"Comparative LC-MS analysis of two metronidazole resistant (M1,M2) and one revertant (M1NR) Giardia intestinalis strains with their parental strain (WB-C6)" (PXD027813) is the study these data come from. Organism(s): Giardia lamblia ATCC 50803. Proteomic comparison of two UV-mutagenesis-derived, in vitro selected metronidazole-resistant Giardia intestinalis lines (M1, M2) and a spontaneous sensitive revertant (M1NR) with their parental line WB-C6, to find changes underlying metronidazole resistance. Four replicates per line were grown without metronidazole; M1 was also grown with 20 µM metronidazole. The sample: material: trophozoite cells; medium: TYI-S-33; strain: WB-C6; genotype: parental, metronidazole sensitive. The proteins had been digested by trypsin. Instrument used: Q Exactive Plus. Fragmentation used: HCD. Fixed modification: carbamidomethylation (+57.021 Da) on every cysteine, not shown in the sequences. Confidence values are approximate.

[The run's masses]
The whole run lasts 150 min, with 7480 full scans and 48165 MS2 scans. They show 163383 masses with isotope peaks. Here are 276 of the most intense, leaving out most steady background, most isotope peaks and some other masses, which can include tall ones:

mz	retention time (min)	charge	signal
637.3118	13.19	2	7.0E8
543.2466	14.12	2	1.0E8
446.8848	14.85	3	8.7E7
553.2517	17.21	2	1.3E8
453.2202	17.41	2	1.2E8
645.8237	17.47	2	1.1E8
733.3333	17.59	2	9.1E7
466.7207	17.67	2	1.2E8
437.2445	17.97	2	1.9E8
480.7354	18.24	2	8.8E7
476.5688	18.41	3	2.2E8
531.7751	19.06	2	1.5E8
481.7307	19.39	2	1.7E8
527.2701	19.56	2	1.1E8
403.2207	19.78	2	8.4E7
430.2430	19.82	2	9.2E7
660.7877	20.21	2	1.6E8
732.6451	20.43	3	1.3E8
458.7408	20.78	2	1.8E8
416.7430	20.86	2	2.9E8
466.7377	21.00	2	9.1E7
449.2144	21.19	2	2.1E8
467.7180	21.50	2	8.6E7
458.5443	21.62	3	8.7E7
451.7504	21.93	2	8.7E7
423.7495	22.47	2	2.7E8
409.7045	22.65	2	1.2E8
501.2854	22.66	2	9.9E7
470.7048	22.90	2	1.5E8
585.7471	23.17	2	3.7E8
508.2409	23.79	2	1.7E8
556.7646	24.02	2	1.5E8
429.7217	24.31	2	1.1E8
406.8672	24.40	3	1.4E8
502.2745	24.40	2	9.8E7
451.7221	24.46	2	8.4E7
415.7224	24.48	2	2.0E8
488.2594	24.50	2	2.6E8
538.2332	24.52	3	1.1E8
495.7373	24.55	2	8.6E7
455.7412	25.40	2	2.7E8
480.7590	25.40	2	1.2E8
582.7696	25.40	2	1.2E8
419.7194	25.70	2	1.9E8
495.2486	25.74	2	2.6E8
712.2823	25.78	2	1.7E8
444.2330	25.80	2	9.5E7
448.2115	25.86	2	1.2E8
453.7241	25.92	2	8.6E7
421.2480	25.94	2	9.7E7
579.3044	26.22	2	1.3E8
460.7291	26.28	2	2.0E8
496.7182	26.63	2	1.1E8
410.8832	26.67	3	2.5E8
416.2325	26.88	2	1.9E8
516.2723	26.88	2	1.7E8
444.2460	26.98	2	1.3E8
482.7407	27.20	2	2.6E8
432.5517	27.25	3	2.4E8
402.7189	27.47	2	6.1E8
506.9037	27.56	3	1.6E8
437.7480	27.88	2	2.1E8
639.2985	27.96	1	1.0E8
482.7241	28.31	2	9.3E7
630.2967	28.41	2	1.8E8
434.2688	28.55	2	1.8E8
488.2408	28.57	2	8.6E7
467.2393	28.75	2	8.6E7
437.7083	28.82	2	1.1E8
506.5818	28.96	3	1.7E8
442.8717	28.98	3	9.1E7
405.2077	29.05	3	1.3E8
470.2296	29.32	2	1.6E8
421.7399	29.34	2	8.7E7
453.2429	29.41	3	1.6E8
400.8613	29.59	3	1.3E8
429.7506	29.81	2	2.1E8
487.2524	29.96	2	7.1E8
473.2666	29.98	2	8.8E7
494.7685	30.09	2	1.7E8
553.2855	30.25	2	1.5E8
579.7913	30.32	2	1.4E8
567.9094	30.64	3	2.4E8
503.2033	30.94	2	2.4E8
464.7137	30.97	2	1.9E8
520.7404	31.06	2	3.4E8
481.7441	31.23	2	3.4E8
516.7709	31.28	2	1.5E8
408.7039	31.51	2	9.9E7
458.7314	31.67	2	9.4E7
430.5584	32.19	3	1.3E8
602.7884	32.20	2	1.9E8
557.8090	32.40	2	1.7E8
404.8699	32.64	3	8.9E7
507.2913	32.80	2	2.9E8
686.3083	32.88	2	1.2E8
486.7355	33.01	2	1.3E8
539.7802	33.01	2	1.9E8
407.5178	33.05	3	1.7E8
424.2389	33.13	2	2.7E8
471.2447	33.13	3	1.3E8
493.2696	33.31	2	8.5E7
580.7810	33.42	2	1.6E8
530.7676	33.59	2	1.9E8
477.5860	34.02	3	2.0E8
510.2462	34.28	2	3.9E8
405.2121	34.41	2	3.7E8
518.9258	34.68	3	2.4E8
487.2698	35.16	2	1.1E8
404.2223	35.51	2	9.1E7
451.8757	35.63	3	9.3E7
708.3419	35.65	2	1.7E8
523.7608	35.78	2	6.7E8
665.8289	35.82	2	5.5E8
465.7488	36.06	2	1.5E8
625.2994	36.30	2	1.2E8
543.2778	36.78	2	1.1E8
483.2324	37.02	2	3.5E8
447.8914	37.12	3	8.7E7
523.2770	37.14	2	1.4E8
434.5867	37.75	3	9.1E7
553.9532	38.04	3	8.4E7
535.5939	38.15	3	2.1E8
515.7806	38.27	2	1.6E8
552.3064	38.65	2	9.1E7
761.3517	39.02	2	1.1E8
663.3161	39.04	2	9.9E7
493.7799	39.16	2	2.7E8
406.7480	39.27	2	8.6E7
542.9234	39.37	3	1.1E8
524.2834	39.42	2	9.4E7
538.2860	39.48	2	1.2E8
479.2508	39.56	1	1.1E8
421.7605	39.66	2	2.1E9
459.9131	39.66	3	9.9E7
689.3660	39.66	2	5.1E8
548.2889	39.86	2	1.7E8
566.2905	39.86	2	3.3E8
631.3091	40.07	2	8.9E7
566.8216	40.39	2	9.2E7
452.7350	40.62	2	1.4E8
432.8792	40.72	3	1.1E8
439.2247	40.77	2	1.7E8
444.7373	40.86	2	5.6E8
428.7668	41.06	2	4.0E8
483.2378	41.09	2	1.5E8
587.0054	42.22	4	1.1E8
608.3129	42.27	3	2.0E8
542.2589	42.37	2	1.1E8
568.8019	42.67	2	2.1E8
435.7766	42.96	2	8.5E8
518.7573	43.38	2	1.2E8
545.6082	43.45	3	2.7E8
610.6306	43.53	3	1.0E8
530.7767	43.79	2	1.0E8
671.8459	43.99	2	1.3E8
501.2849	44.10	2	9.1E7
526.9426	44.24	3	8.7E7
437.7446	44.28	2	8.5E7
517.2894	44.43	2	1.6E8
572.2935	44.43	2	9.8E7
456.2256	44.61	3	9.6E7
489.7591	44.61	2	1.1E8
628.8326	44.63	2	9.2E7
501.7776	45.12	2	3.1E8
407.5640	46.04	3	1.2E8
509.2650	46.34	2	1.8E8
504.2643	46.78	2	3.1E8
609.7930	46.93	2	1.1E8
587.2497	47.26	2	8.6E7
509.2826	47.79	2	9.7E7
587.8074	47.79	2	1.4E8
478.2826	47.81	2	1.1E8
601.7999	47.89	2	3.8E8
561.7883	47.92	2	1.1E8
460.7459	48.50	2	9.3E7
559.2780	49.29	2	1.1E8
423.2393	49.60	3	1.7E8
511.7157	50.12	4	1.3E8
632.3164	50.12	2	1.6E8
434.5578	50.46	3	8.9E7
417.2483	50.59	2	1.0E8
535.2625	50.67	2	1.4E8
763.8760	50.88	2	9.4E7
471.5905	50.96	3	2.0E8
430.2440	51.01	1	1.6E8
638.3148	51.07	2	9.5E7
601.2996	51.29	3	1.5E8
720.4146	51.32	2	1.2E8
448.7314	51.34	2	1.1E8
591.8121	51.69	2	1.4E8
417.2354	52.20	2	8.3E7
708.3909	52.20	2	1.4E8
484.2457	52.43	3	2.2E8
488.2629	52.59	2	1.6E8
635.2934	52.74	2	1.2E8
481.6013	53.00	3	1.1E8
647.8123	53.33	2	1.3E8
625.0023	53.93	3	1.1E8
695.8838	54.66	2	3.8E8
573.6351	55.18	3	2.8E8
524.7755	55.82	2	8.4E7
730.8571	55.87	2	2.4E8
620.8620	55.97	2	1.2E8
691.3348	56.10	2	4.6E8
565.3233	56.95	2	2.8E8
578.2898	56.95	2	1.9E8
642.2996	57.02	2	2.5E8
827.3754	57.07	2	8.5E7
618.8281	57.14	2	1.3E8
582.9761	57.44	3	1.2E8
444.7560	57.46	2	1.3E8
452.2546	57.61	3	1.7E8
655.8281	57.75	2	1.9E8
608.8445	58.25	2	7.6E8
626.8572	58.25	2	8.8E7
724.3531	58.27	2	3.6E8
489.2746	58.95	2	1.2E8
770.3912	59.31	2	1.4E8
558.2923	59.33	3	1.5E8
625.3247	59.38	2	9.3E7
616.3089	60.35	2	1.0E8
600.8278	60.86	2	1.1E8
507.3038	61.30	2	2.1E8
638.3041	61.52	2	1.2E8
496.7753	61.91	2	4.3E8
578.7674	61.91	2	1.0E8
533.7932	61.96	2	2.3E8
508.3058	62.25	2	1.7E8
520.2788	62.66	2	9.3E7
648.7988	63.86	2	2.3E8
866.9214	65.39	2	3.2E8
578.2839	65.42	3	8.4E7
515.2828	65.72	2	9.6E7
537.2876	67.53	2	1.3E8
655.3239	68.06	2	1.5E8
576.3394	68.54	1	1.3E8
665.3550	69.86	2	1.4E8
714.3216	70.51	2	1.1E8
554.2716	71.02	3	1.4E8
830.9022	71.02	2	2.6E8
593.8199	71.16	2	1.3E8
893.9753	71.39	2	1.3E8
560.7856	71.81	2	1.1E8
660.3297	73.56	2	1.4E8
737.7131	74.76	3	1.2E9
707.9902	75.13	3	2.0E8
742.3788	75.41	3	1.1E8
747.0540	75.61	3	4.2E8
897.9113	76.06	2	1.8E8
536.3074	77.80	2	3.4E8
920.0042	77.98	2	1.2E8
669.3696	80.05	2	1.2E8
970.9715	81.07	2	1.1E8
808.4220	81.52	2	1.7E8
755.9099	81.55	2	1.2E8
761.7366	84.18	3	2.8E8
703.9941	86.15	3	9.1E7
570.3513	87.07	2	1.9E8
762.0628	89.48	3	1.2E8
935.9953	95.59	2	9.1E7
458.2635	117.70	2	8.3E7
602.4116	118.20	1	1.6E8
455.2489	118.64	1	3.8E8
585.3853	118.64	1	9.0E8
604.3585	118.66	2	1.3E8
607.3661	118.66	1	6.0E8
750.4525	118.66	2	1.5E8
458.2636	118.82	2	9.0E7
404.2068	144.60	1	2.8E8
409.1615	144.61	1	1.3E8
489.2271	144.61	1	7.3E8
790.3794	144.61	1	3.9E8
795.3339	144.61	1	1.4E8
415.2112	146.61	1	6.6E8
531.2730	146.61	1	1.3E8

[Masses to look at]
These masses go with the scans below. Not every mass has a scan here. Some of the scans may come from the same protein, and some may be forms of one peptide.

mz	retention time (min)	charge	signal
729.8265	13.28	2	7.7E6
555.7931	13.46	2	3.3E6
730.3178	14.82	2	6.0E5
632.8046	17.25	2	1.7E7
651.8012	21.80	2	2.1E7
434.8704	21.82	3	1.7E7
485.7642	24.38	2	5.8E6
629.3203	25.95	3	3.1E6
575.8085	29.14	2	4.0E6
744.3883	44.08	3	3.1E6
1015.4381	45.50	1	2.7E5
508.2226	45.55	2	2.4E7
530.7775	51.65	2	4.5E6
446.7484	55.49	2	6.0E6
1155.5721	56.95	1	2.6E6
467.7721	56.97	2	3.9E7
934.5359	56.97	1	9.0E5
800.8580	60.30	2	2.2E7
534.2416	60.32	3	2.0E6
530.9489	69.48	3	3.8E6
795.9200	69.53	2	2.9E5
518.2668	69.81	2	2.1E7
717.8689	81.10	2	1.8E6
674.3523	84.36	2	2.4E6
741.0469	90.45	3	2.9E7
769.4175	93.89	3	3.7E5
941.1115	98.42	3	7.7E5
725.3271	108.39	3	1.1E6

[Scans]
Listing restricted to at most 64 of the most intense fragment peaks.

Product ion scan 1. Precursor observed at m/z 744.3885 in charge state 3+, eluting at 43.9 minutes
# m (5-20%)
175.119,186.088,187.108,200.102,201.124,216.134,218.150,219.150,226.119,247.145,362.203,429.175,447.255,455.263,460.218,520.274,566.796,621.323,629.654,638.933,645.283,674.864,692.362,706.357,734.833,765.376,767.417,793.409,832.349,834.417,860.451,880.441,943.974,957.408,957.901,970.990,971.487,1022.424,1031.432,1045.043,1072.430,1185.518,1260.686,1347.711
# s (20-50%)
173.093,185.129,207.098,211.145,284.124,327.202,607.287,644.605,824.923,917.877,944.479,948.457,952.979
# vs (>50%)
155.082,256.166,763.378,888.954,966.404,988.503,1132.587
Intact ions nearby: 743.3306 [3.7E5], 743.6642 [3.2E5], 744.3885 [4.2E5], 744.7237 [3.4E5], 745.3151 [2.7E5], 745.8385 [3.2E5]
Ion assignments: y3-NH3 2+ at 173.093; int AI at 185.129; int QG at 186.088; int SV at 187.108; int AQ at 200.102; int SK at 216.134; b3 at 256.166; b4 at 327.202; y3 at 362.203; b5 at 455.263; y5 at 520.274; y11 2+ at 566.796; y6 at 621.323; y7 at 692.362; y15 2+ at 767.417; y8 at 793.409; y16 2+ at 824.923; y17 2+ at 860.451; y18-NH3 2+ at 880.441; y18 2+ at 888.954; y19-H2O 2+ at 943.974; y19-NH3 2+ at 944.479; y19 2+ at 952.979; b11 at 971.487; y20 2+ at 988.503; y21 2+ at 1045.043; y11 at 1132.587; y12 at 1260.686; y13 at 1347.711
Proposed sequence: AAIAQGADSVSKPELTATSASQK
Match confidence: 99%
Alternatives: none in contention

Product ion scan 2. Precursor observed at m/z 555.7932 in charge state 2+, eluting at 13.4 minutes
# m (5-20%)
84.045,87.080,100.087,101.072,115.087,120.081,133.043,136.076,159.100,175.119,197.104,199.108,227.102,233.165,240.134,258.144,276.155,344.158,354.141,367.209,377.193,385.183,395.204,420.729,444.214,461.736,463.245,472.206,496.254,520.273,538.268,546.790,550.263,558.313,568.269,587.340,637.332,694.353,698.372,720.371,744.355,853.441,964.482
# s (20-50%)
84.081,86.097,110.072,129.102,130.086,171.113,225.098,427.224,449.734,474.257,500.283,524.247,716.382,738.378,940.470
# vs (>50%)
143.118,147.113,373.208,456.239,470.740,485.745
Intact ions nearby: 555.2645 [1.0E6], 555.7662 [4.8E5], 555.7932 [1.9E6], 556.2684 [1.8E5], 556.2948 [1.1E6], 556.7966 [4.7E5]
Ion assignments: imm. E-H2O at 84.045; imm. K-NH3 at 84.081; imm. L/I at 86.097; imm. H at 110.072; y1-H2O at 129.102; y1-NH3 at 130.086; a2 at 143.118; y1 at 147.113; b2 at 171.113; int SH-CO at 197.104; int TP at 199.108; int SH at 225.098; int PE at 227.102; b3-H2O at 240.134; b3 at 258.144; y2 at 276.155; int SHE at 354.141; a4 at 367.209; y3 at 373.208; b4-H2O at 377.193; b4 at 395.204; y7 2+ at 427.224; y8-H2O 2+ at 461.736; y8 2+ at 470.740; y4 at 474.257; a5 at 496.254; y9 2+ at 520.273; b5 at 524.247; precursor-H2O 2+ at 546.790; y5 at 587.340; b6 at 637.332; y6-H2O at 698.372; y6 at 716.382; b7-H2O at 720.371; b7 at 738.378; y7 at 853.441; y8 at 940.470; b9 at 964.482
Proposed sequence: AVSHEITPEK
Match confidence: 99%
Alternatives: none in contention

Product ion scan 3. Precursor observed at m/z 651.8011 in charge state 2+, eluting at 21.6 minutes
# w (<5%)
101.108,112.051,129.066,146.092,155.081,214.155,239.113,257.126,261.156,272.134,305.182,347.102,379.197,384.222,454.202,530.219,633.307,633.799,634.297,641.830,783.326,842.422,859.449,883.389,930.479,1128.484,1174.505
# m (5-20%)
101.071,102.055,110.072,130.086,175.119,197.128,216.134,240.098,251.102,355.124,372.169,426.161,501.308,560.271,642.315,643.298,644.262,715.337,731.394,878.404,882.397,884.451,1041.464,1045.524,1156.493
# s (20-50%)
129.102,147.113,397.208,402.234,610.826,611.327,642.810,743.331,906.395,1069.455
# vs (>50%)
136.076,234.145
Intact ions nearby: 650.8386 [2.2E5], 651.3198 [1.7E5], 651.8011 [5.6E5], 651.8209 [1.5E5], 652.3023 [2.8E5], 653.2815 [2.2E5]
Ion assignments: imm. K at 101.108; imm. E at 102.055; y1-H2O at 129.102; y1-NH3 at 130.086; imm. Y at 136.076; y1 at 147.113; y2-H2O at 216.134; y2 at 234.145; int YS at 251.102; b2 at 272.134; b6 2+ at 372.169; y3-H2O at 379.197; y3 at 397.208; b4 at 530.219; y4 at 560.271; y5-NH3 at 642.315; b5 at 644.262; a6 at 715.337; b6 at 743.331; a7 at 878.404; b7 at 906.395; a8 at 1041.464; b8 at 1069.455; y9-H2O at 1128.484; b9 at 1156.493
Proposed sequence: RDEENVYYSK
Match confidence: 99%
Alternatives: none in contention
Probably mixed in: QQDAQTEVPGTK [z=2] - b2 at 257.126; y3 at 305.182; y4 at 402.234; y7 at 731.394; y8 at 859.449

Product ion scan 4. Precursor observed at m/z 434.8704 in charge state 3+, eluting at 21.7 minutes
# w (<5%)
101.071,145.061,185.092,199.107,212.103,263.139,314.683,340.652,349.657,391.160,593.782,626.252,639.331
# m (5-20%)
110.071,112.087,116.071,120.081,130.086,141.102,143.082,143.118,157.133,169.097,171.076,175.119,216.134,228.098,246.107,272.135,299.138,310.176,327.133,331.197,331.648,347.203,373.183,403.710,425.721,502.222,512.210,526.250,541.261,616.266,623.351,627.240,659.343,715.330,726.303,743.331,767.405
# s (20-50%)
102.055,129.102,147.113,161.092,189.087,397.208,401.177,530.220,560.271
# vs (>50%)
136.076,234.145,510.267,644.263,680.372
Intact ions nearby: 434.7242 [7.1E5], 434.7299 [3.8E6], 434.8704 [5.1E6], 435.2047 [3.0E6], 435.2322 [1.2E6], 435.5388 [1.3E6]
Same neutral mass as scan 3, in a different charge state and at about the same time. The peaks in common include that scan's b2, b4, b5, b6, y1, y2, y3 and y4.
Ion assignments: imm. E at 102.055; imm. R-NH3 at 112.087; y1-H2O at 129.102; y1-NH3 at 130.086; imm. Y at 136.076; y1 at 147.113; y3 2+ at 199.107; y2-H2O at 216.134; y2 at 234.145; int VY at 263.139; b2 at 272.135; int YY-CO at 299.138; int YY at 327.133; a3 at 373.183; y3 at 397.208; b3 at 401.177; a4 at 502.222; b4-H2O at 512.210; b4 at 530.220; y4 at 560.271; a5 at 616.266; b5-H2O at 626.252; b5-NH3 at 627.240; b5 at 644.263; y5 at 659.343; b6-NH3 at 726.303; b6 at 743.331
Proposed sequence: RDEENVYYSK
Match confidence: 99%
Alternatives: none in contention

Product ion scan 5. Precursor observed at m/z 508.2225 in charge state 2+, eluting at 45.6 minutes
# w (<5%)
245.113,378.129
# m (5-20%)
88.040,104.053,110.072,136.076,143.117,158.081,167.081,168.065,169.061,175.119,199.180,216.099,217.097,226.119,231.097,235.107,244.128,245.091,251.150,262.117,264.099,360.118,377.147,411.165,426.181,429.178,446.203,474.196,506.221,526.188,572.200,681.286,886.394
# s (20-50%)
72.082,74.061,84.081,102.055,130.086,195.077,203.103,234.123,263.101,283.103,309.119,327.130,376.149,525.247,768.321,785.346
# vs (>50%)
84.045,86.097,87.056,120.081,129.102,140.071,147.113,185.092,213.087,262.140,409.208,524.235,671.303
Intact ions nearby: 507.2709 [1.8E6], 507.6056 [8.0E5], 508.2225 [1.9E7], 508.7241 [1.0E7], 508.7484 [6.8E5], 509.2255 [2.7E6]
Ion assignments: imm. T at 74.061; imm. E-H2O at 84.045; imm. K-NH3 at 84.081; imm. N at 87.056; imm. D at 88.040; a1 at 102.055; imm. F at 120.081; y1-H2O at 129.102; y1-NH3 at 130.086; y1 at 147.113; a2 at 203.103; b2-H2O at 213.087; int TN at 216.099; b2 at 231.097; int NF-CO at 234.123; int FD-CO at 235.107; y2-H2O at 244.128; y2-NH3 at 245.113; int NF at 262.117; y2 at 262.140; int FD at 263.101; b3-H2O at 327.130; int NFD at 377.147; int DFD at 378.129; y3 at 409.208; b4-H2O at 474.196; y4-H2O at 506.221; y4 at 524.235; y5 at 671.303; y6-NH3 at 768.321; y6 at 785.346; y7 at 886.394
Proposed sequence: ETNFDFDK
Match confidence: 99%
Alternatives: none in contention

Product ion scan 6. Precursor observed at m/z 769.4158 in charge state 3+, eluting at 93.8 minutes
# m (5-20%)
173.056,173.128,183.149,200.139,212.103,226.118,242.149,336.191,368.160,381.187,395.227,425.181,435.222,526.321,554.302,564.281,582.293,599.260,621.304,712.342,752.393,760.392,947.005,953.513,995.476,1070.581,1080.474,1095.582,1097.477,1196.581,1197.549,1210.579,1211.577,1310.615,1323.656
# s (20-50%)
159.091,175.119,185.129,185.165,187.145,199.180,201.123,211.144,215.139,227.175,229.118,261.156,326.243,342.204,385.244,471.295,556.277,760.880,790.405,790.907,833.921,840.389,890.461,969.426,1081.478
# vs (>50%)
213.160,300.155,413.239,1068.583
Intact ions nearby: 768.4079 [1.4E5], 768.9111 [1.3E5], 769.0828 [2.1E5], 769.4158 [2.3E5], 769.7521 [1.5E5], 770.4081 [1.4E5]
Ion assignments: imm. W at 159.091; b2 at 185.129; y2 at 261.156; b3 at 300.155; int IDL at 342.204; a4 at 385.244; b4-H2O at 395.227; b4 at 413.239; y4 at 471.295; b5 at 526.321; y13 2+ at 790.405; y13 2+ M+1 at 790.907; y14 2+ at 833.921; y15 2+ at 890.461; y16 2+ at 947.005; y8-H2O at 953.513; y9 at 1068.583
Proposed sequence: AIDLLISPNYHPWISNPINK isolated at M+1
Match confidence: 90%
Alternatives: none in contention

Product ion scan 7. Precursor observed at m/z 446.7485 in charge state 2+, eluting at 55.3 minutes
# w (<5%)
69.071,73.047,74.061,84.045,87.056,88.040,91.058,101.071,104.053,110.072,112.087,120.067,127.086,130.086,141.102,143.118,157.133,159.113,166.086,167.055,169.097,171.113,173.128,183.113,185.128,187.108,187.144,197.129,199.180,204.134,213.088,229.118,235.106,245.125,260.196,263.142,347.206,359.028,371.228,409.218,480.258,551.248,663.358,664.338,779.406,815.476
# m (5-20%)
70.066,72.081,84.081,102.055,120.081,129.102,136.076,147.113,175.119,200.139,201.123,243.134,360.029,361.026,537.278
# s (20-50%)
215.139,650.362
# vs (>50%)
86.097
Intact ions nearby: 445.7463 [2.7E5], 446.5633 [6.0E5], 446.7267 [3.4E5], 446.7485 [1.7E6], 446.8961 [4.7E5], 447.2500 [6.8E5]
Ion assignments: imm. E-H2O at 84.045; imm. L/I at 86.097; imm. E at 102.055; imm. R-NH3 at 112.087; imm. F at 120.081; int IG-CO at 143.118; int IG at 171.113; y1 at 175.119; a2 at 215.139; int FS at 235.106; b2 at 243.134; y2-NH3 at 245.125; y3 at 409.218; y4 at 480.258; y5 at 537.278; y6 at 650.362; y7 at 779.406
Proposed sequence: IEIGAFSR
Match confidence: 99%
Alternatives: none in contention

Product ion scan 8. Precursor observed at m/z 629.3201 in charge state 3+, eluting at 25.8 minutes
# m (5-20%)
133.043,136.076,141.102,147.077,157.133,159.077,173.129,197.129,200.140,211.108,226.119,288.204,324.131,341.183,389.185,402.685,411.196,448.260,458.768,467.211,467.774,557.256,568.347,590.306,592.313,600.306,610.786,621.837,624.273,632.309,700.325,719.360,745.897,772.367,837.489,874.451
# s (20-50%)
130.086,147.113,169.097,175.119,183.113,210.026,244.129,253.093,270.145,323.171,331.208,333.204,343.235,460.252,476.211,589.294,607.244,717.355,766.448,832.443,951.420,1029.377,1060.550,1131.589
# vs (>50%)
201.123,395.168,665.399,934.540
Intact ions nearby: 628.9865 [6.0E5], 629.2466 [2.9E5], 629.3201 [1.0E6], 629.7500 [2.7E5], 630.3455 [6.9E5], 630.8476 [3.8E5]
Ion assignments: y1-NH3 at 130.086; int AP-CO at 141.102; y1 at 147.113; int AP at 169.097; int PV at 197.129; int PGA at 226.119; int DK at 244.129; b2 at 253.093; int PAT at 270.145; int PPGA at 323.171; b3 at 324.131; y7 2+ at 333.204; int PDK at 341.183; y3 at 343.235; b4 at 395.168; b8-H2O 2+ at 402.685; y10-H2O 2+ at 458.768; b9-H2O 2+ at 467.211; y10 2+ at 467.774; b9 2+ at 476.211; int PDKSE at 557.256; y6 at 568.347; b6 at 607.244; b12 2+ at 610.786; y7 at 665.399; y15 2+ at 745.897; y8 at 766.448; y9 at 837.489; y18 2+ at 874.451; y10 at 934.540; b9 at 951.420
Proposed sequence: HDAAPDKSEPATPPGAPVK isolated at M+1
Match confidence: 99%
Alternatives: none in contention

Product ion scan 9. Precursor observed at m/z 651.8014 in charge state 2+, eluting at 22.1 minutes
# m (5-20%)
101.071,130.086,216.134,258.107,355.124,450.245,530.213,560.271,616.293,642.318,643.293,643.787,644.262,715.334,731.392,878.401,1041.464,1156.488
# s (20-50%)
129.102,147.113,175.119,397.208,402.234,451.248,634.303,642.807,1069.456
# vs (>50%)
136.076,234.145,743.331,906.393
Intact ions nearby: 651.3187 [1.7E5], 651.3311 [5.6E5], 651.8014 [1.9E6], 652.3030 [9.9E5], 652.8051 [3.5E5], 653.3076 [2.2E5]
The same precursor as scan 3. Shared peaks include that scan's b6, b7, b8, b9, y1, y2, y3 and y4.
Ion assignments: y1-H2O at 129.102; y1-NH3 at 130.086; imm. Y at 136.076; y1 at 147.113; y2-H2O at 216.134; y2 at 234.145; y3 at 397.208; y4 at 560.271; y5-NH3 at 642.318; precursor-NH3 2+ at 643.293; b5 at 644.262; a6 at 715.334; b6 at 743.331; a7 at 878.401; b7 at 906.393; a8 at 1041.464; b8 at 1069.456; b9 at 1156.488
Proposed sequence: RDEENVYYSK
Match confidence: 99%
Alternatives: none in contention

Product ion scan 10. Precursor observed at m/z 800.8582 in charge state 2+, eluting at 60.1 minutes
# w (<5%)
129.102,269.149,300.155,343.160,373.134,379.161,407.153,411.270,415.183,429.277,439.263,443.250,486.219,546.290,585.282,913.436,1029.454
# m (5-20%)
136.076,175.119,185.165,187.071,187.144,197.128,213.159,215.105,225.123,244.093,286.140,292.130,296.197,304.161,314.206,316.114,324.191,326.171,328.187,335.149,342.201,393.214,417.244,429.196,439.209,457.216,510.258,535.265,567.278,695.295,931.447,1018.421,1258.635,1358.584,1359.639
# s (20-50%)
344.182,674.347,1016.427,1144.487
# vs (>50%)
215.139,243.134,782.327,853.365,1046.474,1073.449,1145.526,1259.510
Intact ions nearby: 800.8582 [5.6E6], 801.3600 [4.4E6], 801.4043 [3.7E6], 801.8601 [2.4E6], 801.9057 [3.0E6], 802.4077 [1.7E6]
Ion assignments: imm. Y at 136.076; y1 at 175.119; int LV-CO at 185.165; int DA at 187.071; int LV at 213.159; a2 at 215.139; b2-H2O at 225.123; b2 at 243.134; int DAG at 244.093; int VDA at 286.140; int AGY at 292.130; a3 at 314.206; b3-H2O at 324.191; int LVD at 328.187; y2 at 335.149; b3 at 342.201; int VDAG at 343.160; int GYAS at 379.161; int DAGY at 407.153; b5-H2O at 510.258; y4 at 535.265; b6-H2O at 567.278; b6 at 585.282; y5 at 695.295; y6 at 782.327; y7 at 853.365; y8 at 1016.427; y9 at 1073.449; y10 at 1144.487; y11 at 1259.510; y12 at 1358.584
Proposed sequence: ELVDAGYASCSLCR
Match confidence: 99%
Alternatives: none in contention
Probably mixed in: LETLVDEQGAEIER [z=2] - y2 at 304.161; b3 at 344.182; y3 at 417.244; y4 at 546.290; y6 at 674.347; y8 at 931.447; y9 at 1046.474

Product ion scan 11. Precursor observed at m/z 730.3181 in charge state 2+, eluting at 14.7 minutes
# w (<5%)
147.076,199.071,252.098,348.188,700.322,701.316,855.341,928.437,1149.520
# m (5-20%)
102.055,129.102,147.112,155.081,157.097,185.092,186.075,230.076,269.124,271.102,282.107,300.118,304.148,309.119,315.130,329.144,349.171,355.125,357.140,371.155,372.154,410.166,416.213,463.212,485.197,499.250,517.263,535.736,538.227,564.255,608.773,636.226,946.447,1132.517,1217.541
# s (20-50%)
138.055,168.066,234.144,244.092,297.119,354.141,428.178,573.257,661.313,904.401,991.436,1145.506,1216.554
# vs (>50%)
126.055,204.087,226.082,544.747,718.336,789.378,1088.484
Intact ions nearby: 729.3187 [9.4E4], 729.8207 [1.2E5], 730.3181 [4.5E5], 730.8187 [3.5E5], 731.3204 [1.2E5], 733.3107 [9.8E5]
Ion assignments: a1 at 102.055; y1-H2O at 129.102; y1 at 147.112; int GP at 155.081; int PS-CO at 157.097; int PS at 185.092; b2-H2O at 226.082; int NN(+0.98) at 230.076; y2 at 234.144; b2 at 244.092; int PSD-H2O at 282.107; b3-H2O at 297.119; int PSD at 300.118; b3 at 315.130; y3 at 349.171; b4-H2O at 354.141; b4-NH3 at 355.125; int GPSD at 357.140; int PSDA at 371.155; b4 at 372.154; int PTNN(+0.98) at 428.178; y4 at 463.212; y11-H2O 2+ at 535.736; b6-H2O at 538.227; y11 2+ at 544.747; y12 2+ at 573.257; y13 2+ at 608.773; y6 at 661.313; y7-H2O at 700.322; y7-NH3 at 701.316; y7 at 718.336; y8 at 789.378; y9 at 904.401; y10 at 991.436; y11 at 1088.484; y12 at 1145.506; y13 at 1216.554
Proposed sequence: ENAGPSDAGPTNN(+0.98)SK
Match confidence: 70%
Alternatives: ENAGPSDAGPTN(+0.98)NSK [30%]

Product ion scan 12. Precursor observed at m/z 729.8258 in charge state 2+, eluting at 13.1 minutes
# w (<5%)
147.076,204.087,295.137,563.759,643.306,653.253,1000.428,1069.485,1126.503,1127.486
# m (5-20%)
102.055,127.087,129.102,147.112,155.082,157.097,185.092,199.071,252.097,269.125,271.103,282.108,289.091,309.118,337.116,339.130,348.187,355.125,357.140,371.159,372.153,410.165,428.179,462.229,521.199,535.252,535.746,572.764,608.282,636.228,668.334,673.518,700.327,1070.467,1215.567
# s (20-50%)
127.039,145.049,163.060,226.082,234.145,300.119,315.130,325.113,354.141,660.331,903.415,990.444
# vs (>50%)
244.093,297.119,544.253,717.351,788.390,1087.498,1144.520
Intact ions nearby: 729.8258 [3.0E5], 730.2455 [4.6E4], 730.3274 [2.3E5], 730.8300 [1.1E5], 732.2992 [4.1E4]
Ion assignments: a1 at 102.055; int GP-CO at 127.087; y1-H2O at 129.102; y1 at 147.112; int GP at 155.082; int PS-CO at 157.097; int PS at 185.092; b2-H2O at 226.082; y2 at 234.145; b2 at 244.093; int PSD-H2O at 282.108; b3-H2O at 297.119; int PSD at 300.119; b3 at 315.130; y3 at 348.187; b4-H2O at 354.141; b4-NH3 at 355.125; int GPSD at 357.140; int PSDA at 371.159; b4 at 372.153; int PSDAG at 428.179; y4 at 462.229; y11-H2O 2+ at 535.252; y11-NH3 2+ at 535.746; y11 2+ at 544.253; y12-H2O 2+ at 563.759; y12 2+ at 572.764; y13 2+ at 608.282; y6-NH3 at 643.306; b7-H2O at 653.253; y6 at 660.331; y7-NH3 at 700.327; y7 at 717.351; y8 at 788.390; y9 at 903.415; y10 at 990.444; y11-H2O at 1069.485; y11-NH3 at 1070.467; y11 at 1087.498; y12-H2O at 1126.503; y12-NH3 at 1127.486; y12 at 1144.520; y13 at 1215.567
Proposed sequence: ENAGPSDAGPTNNSK
Match confidence: 99%
Alternatives: none in contention

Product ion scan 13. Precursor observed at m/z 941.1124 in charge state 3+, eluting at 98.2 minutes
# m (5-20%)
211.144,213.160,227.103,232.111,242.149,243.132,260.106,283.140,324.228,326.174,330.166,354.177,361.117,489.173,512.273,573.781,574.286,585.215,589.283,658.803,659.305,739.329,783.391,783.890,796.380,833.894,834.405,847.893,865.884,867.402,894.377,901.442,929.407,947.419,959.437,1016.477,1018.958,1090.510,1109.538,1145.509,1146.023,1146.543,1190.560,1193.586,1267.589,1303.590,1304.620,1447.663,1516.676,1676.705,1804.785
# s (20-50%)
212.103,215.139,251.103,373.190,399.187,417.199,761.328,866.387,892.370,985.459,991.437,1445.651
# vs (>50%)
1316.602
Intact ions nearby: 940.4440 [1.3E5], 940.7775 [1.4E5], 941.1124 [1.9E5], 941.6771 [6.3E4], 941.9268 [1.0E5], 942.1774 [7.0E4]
Ion assignments: int VI at 213.160; b2 at 215.139; int EP at 227.103; int CV-CO at 232.111; int IQ at 242.149; int CV at 260.106; b3 at 330.166; int CAE at 361.117; int ICV at 373.190; b4-H2O at 399.187; b4 at 417.199; int QCAE at 489.173; b5-H2O at 512.273; y4 at 589.283; y11 2+ at 658.803; y11 2+ M+1 at 659.305; y6 at 761.328; y7 at 892.370; y15-NH3 2+ at 894.377; y16 2+ at 959.437; y8 at 991.437; y9 at 1090.510; y19 2+ at 1145.509; y11 at 1316.602; y12 at 1445.651; y13 at 1516.676; y14 at 1676.705; y15 at 1804.785
Proposed sequence: TIDSICVIIQCAEPEVVMGDNHYR isolated at M+2
Match confidence: 99%
Alternatives: none in contention

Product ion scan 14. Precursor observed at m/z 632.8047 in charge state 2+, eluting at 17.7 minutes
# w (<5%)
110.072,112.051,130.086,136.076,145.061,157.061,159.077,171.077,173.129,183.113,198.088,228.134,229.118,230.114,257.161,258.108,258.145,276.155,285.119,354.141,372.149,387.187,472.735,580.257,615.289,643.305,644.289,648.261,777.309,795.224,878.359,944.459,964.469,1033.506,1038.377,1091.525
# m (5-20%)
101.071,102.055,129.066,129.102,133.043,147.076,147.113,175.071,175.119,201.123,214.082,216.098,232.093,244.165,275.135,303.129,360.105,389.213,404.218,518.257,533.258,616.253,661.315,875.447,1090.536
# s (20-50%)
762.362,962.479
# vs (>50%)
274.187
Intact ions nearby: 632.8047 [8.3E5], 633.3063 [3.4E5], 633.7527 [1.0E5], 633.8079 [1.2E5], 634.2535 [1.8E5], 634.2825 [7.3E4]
Ion assignments: imm. Q at 101.071; imm. E at 102.055; y1-H2O at 129.102; y1-NH3 at 130.086; a2 at 147.076; y1 at 147.113; b2-H2O at 157.061; b2 at 175.071; int SGA-H2O at 198.088; b3-H2O at 214.082; int SGA at 216.098; b3 at 232.093; y2-H2O at 258.145; a4 at 275.135; y2 at 276.155; b4-H2O at 285.119; b4 at 303.129; b5-H2O at 372.149; y3-NH3 at 387.187; y3 at 404.218; y8-H2O 2+ at 472.735; y4 at 533.258; y5-H2O at 643.305; y5-NH3 at 644.289; y5 at 661.315; y6 at 762.362; y7 at 875.447; y8-H2O at 944.459; y8 at 962.479; y9 at 1033.506; y10 at 1090.536
Proposed sequence: SSGASLTQEQEK
Match confidence: 99%
Alternatives: none in contention

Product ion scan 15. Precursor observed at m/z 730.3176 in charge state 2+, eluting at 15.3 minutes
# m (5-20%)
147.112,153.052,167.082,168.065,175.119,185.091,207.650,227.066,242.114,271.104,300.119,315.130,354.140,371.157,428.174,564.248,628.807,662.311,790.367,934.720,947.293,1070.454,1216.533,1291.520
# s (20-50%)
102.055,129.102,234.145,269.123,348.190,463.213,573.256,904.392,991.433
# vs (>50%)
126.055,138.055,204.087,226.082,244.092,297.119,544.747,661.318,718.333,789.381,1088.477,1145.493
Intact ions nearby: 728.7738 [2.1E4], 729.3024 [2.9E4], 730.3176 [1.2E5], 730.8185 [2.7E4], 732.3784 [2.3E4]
Compared with scan 12, the neutral mass is about 0.98 Da heavier. Recurring here: scan 12's b2, b3, y1, y2 and y3. Shifted by that mass: that scan's y4 to 463.213, y6 to 661.318, y7 to 718.333, y8 to 789.381, y9 to 904.392.
Ion assignments: a1 at 102.055; y1-H2O at 129.102; y1 at 147.112; int PS-H2O at 167.082; int PS at 185.091; b2-H2O at 226.082; b2-NH3 at 227.066; y2 at 234.145; int GPS at 242.114; b2 at 244.092; b3-H2O at 297.119; int PSD at 300.119; b3 at 315.130; y3 at 348.190; b4-H2O at 354.140; int PSDA at 371.157; int PTN(+0.98)N at 428.174; y4 at 463.213; y11 2+ at 544.747; y12-H2O 2+ at 564.248; y12 2+ at 573.256; y6 at 661.318; y7 at 718.333; y8 at 789.381; y9 at 904.392; y10 at 991.433; y11-H2O at 1070.454; y11 at 1088.477; y12 at 1145.493; y13 at 1216.533
Proposed sequence: ENAGPSDAGPTN(+0.98)NSK
Match confidence: 65%
Alternatives: ENAGPSDAGPTNN(+0.98)SK [30%]

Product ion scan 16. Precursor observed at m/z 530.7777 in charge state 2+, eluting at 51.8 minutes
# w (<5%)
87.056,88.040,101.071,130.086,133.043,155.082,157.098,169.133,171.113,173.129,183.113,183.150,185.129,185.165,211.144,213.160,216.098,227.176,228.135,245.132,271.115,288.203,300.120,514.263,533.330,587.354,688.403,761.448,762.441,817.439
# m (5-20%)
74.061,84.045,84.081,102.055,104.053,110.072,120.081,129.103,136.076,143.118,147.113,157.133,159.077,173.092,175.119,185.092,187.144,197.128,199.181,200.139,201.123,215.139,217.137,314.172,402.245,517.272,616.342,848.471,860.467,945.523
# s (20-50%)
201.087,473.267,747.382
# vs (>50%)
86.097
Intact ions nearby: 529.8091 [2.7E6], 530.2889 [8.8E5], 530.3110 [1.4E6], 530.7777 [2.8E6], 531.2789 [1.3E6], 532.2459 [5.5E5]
Ion assignments: imm. E-H2O at 84.045; imm. L/I at 86.097; imm. N at 87.056; imm. D at 88.040; imm. E at 102.055; imm. M at 104.053; a2 at 173.092; y1 at 175.119; int NL-CO at 200.139; b2 at 201.087; int IM-CO at 217.137; int NL at 228.135; int IM at 245.132; y2 at 288.203; b3 at 314.172; y3 at 402.245; y4 at 517.272; y5 at 616.342; y6 at 747.382; y7 at 860.467
Proposed sequence: AEIMVDNLR
Match confidence: 99%
Alternatives: none in contention

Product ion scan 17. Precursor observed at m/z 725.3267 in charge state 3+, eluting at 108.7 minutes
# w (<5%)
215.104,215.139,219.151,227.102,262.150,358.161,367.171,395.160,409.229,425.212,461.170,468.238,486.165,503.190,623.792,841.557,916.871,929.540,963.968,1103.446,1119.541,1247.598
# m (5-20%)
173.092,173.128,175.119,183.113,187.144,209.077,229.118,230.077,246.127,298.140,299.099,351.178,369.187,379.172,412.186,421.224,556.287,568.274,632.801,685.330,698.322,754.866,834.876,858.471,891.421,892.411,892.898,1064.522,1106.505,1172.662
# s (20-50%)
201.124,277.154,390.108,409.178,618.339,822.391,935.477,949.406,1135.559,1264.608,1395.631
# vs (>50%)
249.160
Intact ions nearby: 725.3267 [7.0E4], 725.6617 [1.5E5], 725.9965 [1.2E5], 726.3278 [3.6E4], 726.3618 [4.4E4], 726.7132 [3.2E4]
Ion assignments: y1 at 175.119; int ND at 230.077; a2 at 249.160; y2 at 262.150; b2 at 277.154; int NDC at 390.108; int MEAE at 461.170; y7 2+ at 468.238; int LNDC at 503.190; y4 at 556.287; y9 2+ at 568.274; y10-H2O 2+ at 623.792; y10 2+ at 632.801; y5 at 685.330; y11 2+ at 698.322; y12 2+ at 754.866; y6 at 822.391; y13 2+ at 834.876; y7 at 935.477; y15 2+ at 949.406; y8 at 1064.522; y9 at 1135.559; y10 at 1264.608; y11 at 1395.631
Proposed sequence: YLNDCIMEAELHEFFSR
Match confidence: 99%
Alternatives: none in contention

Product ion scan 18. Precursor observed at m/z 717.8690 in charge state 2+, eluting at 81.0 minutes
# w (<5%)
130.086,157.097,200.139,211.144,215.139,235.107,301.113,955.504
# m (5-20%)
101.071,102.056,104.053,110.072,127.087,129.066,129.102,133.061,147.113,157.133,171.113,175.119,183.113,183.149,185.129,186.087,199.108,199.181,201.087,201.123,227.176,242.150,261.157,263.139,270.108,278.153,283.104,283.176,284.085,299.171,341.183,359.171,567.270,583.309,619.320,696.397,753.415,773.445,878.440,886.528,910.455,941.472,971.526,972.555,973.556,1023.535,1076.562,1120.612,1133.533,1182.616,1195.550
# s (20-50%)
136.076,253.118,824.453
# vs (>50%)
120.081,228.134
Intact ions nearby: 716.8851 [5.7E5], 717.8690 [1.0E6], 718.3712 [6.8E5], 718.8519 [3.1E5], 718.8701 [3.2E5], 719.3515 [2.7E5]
Ion assignments: a2 at 101.071; imm. E at 102.056; imm. M at 104.053; imm. F at 120.081; b2 at 129.066; a3 at 200.139; b3 at 228.134; y2-H2O at 235.107; int IGA at 242.150; y2 at 253.118; int PDK at 341.183; b4 at 359.171; int PDKIE at 583.309; int PDKIEI at 696.397; b9 at 941.472; y10 at 1076.562; b12 at 1182.616
Proposed sequence: GAVMPDKIEIGAFS
Match confidence: 50%
Alternatives: none in contention

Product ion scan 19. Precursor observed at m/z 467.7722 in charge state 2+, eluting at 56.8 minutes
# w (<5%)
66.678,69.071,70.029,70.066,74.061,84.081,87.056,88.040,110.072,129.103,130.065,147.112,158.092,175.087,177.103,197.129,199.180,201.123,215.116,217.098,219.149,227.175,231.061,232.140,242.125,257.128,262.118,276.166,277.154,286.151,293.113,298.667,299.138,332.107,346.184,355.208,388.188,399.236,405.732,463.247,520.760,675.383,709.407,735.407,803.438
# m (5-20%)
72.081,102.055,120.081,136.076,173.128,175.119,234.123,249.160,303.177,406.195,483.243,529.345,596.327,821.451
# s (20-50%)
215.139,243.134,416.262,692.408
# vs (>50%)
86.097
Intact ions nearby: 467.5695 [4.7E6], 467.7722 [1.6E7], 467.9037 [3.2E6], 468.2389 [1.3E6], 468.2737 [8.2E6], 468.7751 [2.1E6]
Ion assignments: imm. L/I at 86.097; imm. E at 102.055; imm. Y at 136.076; y1-NH3 at 158.092; y1 at 175.119; int LL-CO at 199.180; y2-NH3 at 215.116; a2 at 215.139; int LL at 227.175; y2 at 232.140; b2 at 243.134; int YL-CO at 249.160; int YL at 277.154; y3-NH3 at 286.151; int EY at 293.113; y3 at 303.177; b3-H2O at 388.188; y4-NH3 at 399.236; b3 at 406.195; y4 at 416.262; y5 at 529.345; y6-NH3 at 675.383; y6 at 692.408; y7-H2O at 803.438; y7 at 821.451
Proposed sequence: IEYLLAGR
Match confidence: 99%
Alternatives: none in contention

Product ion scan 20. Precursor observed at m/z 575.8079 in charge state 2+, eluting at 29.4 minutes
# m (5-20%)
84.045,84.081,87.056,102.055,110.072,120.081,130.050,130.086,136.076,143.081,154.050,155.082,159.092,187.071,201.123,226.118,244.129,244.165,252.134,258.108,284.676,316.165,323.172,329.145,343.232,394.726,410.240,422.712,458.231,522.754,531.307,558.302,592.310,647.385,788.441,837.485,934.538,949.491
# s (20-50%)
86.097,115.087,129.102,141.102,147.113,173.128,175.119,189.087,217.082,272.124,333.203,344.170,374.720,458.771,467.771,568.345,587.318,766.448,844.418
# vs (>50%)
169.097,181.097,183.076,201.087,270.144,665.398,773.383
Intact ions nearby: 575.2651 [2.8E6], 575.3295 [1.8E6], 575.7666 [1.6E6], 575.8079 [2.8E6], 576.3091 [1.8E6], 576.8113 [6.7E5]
Ion assignments: imm. E-H2O at 84.045; imm. K-NH3 at 84.081; imm. E at 102.055; y1-H2O at 129.102; y1-NH3 at 130.086; y1 at 147.113; a2 at 189.087; b2 at 217.082; int PGA at 226.118; int PPG at 252.134; int PAT at 270.144; y6 2+ at 284.676; int PPGA at 323.172; y7 2+ at 333.203; y3 at 343.232; y8-H2O 2+ at 374.720; y9-H2O 2+ at 410.240; y10-H2O 2+ at 458.771; y10 2+ at 467.771; y6 at 568.345; y7 at 665.398; y8 at 766.448; y9 at 837.485; y10 at 934.538
Proposed sequence: SEPATPPGAPVK
Match confidence: 99%
Alternatives: none in contention

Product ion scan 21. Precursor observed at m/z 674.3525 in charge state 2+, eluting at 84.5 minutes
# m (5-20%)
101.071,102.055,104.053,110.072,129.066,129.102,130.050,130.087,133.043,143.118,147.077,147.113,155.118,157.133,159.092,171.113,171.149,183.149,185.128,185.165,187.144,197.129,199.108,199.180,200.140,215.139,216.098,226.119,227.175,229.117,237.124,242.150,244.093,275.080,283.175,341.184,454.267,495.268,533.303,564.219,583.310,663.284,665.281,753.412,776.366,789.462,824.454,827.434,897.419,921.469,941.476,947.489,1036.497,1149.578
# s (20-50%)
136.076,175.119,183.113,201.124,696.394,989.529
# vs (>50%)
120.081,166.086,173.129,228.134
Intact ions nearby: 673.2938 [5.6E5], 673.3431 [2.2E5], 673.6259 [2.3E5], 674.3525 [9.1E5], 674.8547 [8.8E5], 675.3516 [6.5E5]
Ion assignments: a2 at 101.071; imm. E at 102.055; imm. M at 104.053; imm. F at 120.081; b2 at 129.066; y1 at 166.086; a3 at 200.140; b3 at 228.134; y2 at 237.124; int IGA at 242.150; int PDK at 341.184; int PDKI at 454.267; y9 2+ at 495.268; int PDKIE at 583.310; int PDKIEI at 696.394; b9 at 941.476; y9 at 989.529
Proposed sequence: GAVMPDKIEIGAF
Match confidence: 99%
Alternatives: none in contention

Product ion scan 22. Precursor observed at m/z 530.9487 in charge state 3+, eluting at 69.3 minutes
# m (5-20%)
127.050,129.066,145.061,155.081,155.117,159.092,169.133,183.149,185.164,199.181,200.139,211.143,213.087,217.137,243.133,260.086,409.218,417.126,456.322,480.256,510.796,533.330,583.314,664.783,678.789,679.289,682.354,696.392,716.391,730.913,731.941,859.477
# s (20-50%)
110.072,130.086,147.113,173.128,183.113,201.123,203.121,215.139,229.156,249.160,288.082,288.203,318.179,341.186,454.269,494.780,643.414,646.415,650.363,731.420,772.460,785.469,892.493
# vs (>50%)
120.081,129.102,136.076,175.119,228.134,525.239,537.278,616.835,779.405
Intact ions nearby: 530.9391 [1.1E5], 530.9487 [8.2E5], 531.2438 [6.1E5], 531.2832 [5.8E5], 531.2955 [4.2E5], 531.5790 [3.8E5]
Against scan 21, the neutral mass is about 243.13 Da heavier. The peaks in common include scan 21's b2 and b3. Moved by the same mass, divided by the ion's charge: that scan's y1 to 409.218 (y3 here), y2 to 480.256 (y4 here), y9 2+ to 616.835 (y11 2+ here).
Ion assignments: imm. F at 120.081; b2 at 129.066; y1 at 175.119; a3 at 200.139; b3 at 228.134; y3 at 409.218; int PDKI at 454.269; y4 at 480.256; y9 2+ at 510.796; y5 at 537.278; y11 2+ at 616.835; y6 at 650.363; y12 2+ at 682.354; int PDKIEI at 696.392; y7 at 779.405; y8 at 892.493
Proposed sequence: GAVMPDKIEIGAFSR
Match confidence: 99%
Alternatives: none in contention

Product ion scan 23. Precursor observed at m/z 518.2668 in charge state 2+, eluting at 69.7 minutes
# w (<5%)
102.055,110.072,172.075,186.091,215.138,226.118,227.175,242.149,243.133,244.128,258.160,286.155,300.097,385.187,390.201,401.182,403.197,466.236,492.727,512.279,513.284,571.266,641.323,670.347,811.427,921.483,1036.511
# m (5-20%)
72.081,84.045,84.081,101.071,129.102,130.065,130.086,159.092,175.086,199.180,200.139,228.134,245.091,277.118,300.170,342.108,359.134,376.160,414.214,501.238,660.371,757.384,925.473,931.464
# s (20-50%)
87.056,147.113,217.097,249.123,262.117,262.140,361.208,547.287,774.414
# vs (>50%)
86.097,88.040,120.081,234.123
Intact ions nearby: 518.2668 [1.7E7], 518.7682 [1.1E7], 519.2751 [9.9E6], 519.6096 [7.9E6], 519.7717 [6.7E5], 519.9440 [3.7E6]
Ion assignments: imm. V at 72.081; imm. K-NH3 at 84.081; imm. L/I at 86.097; a1 at 87.056; imm. D at 88.040; imm. F at 120.081; y1-H2O at 129.102; y1-NH3 at 130.086; y1 at 147.113; imm. W at 159.092; int NI-CO at 200.139; int NI at 228.134; a2 at 234.123; y2-H2O at 244.128; b2-NH3 at 245.091; int WV-CO at 258.160; b2 at 262.117; y2 at 262.140; int WV at 286.155; int IW at 300.170; b3-NH3 at 359.134; y3 at 361.208; b3 at 376.160; int WVD at 401.182; int NIW at 414.214; int NIWV at 513.284; y4 at 547.287; y5 at 660.371; y6-NH3 at 757.384; y6 at 774.414; y7 at 921.483
Proposed sequence: NFNIWVDK
Match confidence: 99%
Alternatives: none in contention

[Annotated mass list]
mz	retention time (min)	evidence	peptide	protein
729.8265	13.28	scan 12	ENAGPSDAGPTNNSK	Uncharacterized protein (A8BS87)
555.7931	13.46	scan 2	AVSHEITPEK	Uncharacterized protein (A8BS87)
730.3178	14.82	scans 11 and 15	ENAGPSDAGPTNN(+0.98)SK (site uncertain)	Uncharacterized protein (A8BS87)
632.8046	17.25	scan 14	SSGASLTQEQEK	Uncharacterized protein (A8BS87)
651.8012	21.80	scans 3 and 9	RDEENVYYSK	40S ribosomal protein S3 (A8B8Z2)
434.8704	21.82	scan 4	RDEENVYYSK	40S ribosomal protein S3 (A8B8Z2)
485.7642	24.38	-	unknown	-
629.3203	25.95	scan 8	HDAAPDKSEPATPPGAPVK isolated at M+1	Uncharacterized protein (A8BS87)
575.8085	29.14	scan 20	SEPATPPGAPVK	Uncharacterized protein (A8BS87)
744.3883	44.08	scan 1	AAIAQGADSVSKPELTATSASQK	Uncharacterized protein (A8BS87)
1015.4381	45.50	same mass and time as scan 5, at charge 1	ETNFDFDK	Uncharacterized protein (A8BS87)
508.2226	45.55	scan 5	ETNFDFDK	Uncharacterized protein (A8BS87)
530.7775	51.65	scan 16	AEIMVDNLR	40S ribosomal protein S3 (A8B8Z2)
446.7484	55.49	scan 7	IEIGAFSR	40S ribosomal protein S3 (A8B8Z2)
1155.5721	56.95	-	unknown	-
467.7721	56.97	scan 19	IEYLLAGR	40S ribosomal protein S3 (A8B8Z2)
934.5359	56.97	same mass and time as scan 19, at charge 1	IEYLLAGR	40S ribosomal protein S3 (A8B8Z2)
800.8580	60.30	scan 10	ELVDAGYASCSLCR	40S ribosomal protein S3 (A8B8Z2)
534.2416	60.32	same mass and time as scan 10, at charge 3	ELVDAGYASCSLCR	40S ribosomal protein S3 (A8B8Z2)
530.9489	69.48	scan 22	GAVMPDKIEIGAFSR	40S ribosomal protein S3 (A8B8Z2)
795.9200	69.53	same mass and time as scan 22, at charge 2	GAVMPDKIEIGAFSR	40S ribosomal protein S3 (A8B8Z2)
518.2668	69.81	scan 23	NFNIWVDK	40S ribosomal protein S3 (A8B8Z2)
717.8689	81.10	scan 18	GAVMPDKIEIGAFS (uncertain)	40S ribosomal protein S3 (A8B8Z2), if the peptide is right
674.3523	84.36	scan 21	GAVMPDKIEIGAF	40S ribosomal protein S3 (A8B8Z2)
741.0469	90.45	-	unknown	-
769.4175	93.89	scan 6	AIDLLISPNYHPWISNPINK isolated at M+1	Uncharacterized protein (A8BS87)
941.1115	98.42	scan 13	TIDSICVIIQCAEPEVVMGDNHYR isolated at M+2	40S ribosomal protein S3 (A8B8Z2)
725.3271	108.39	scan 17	YLNDCIMEAELHEFFSR	40S ribosomal protein S3 (A8B8Z2)

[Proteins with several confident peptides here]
- Scans 1, 2, 5, 6, 8, 11, 12, 14, 15 and 20: 8 peptides of Uncharacterized protein (GL50803_0022855, A8BS87). These scans cover residues 14-25, 52-79, 127-136, 168-182, 200-218 and 230-252 of its 437 residues.
- Scans 3, 4, 7, 9, 10, 13, 16, 17, 19, 21, 22 and 23: 10 peptides of 40S ribosomal protein S3 (GL50803_007999, A8B8Z2). These scans cover residues 7-71, 75-82, 89-96, 104-112 and 201-215 of its 217 residues. Scan 18 may belong here too.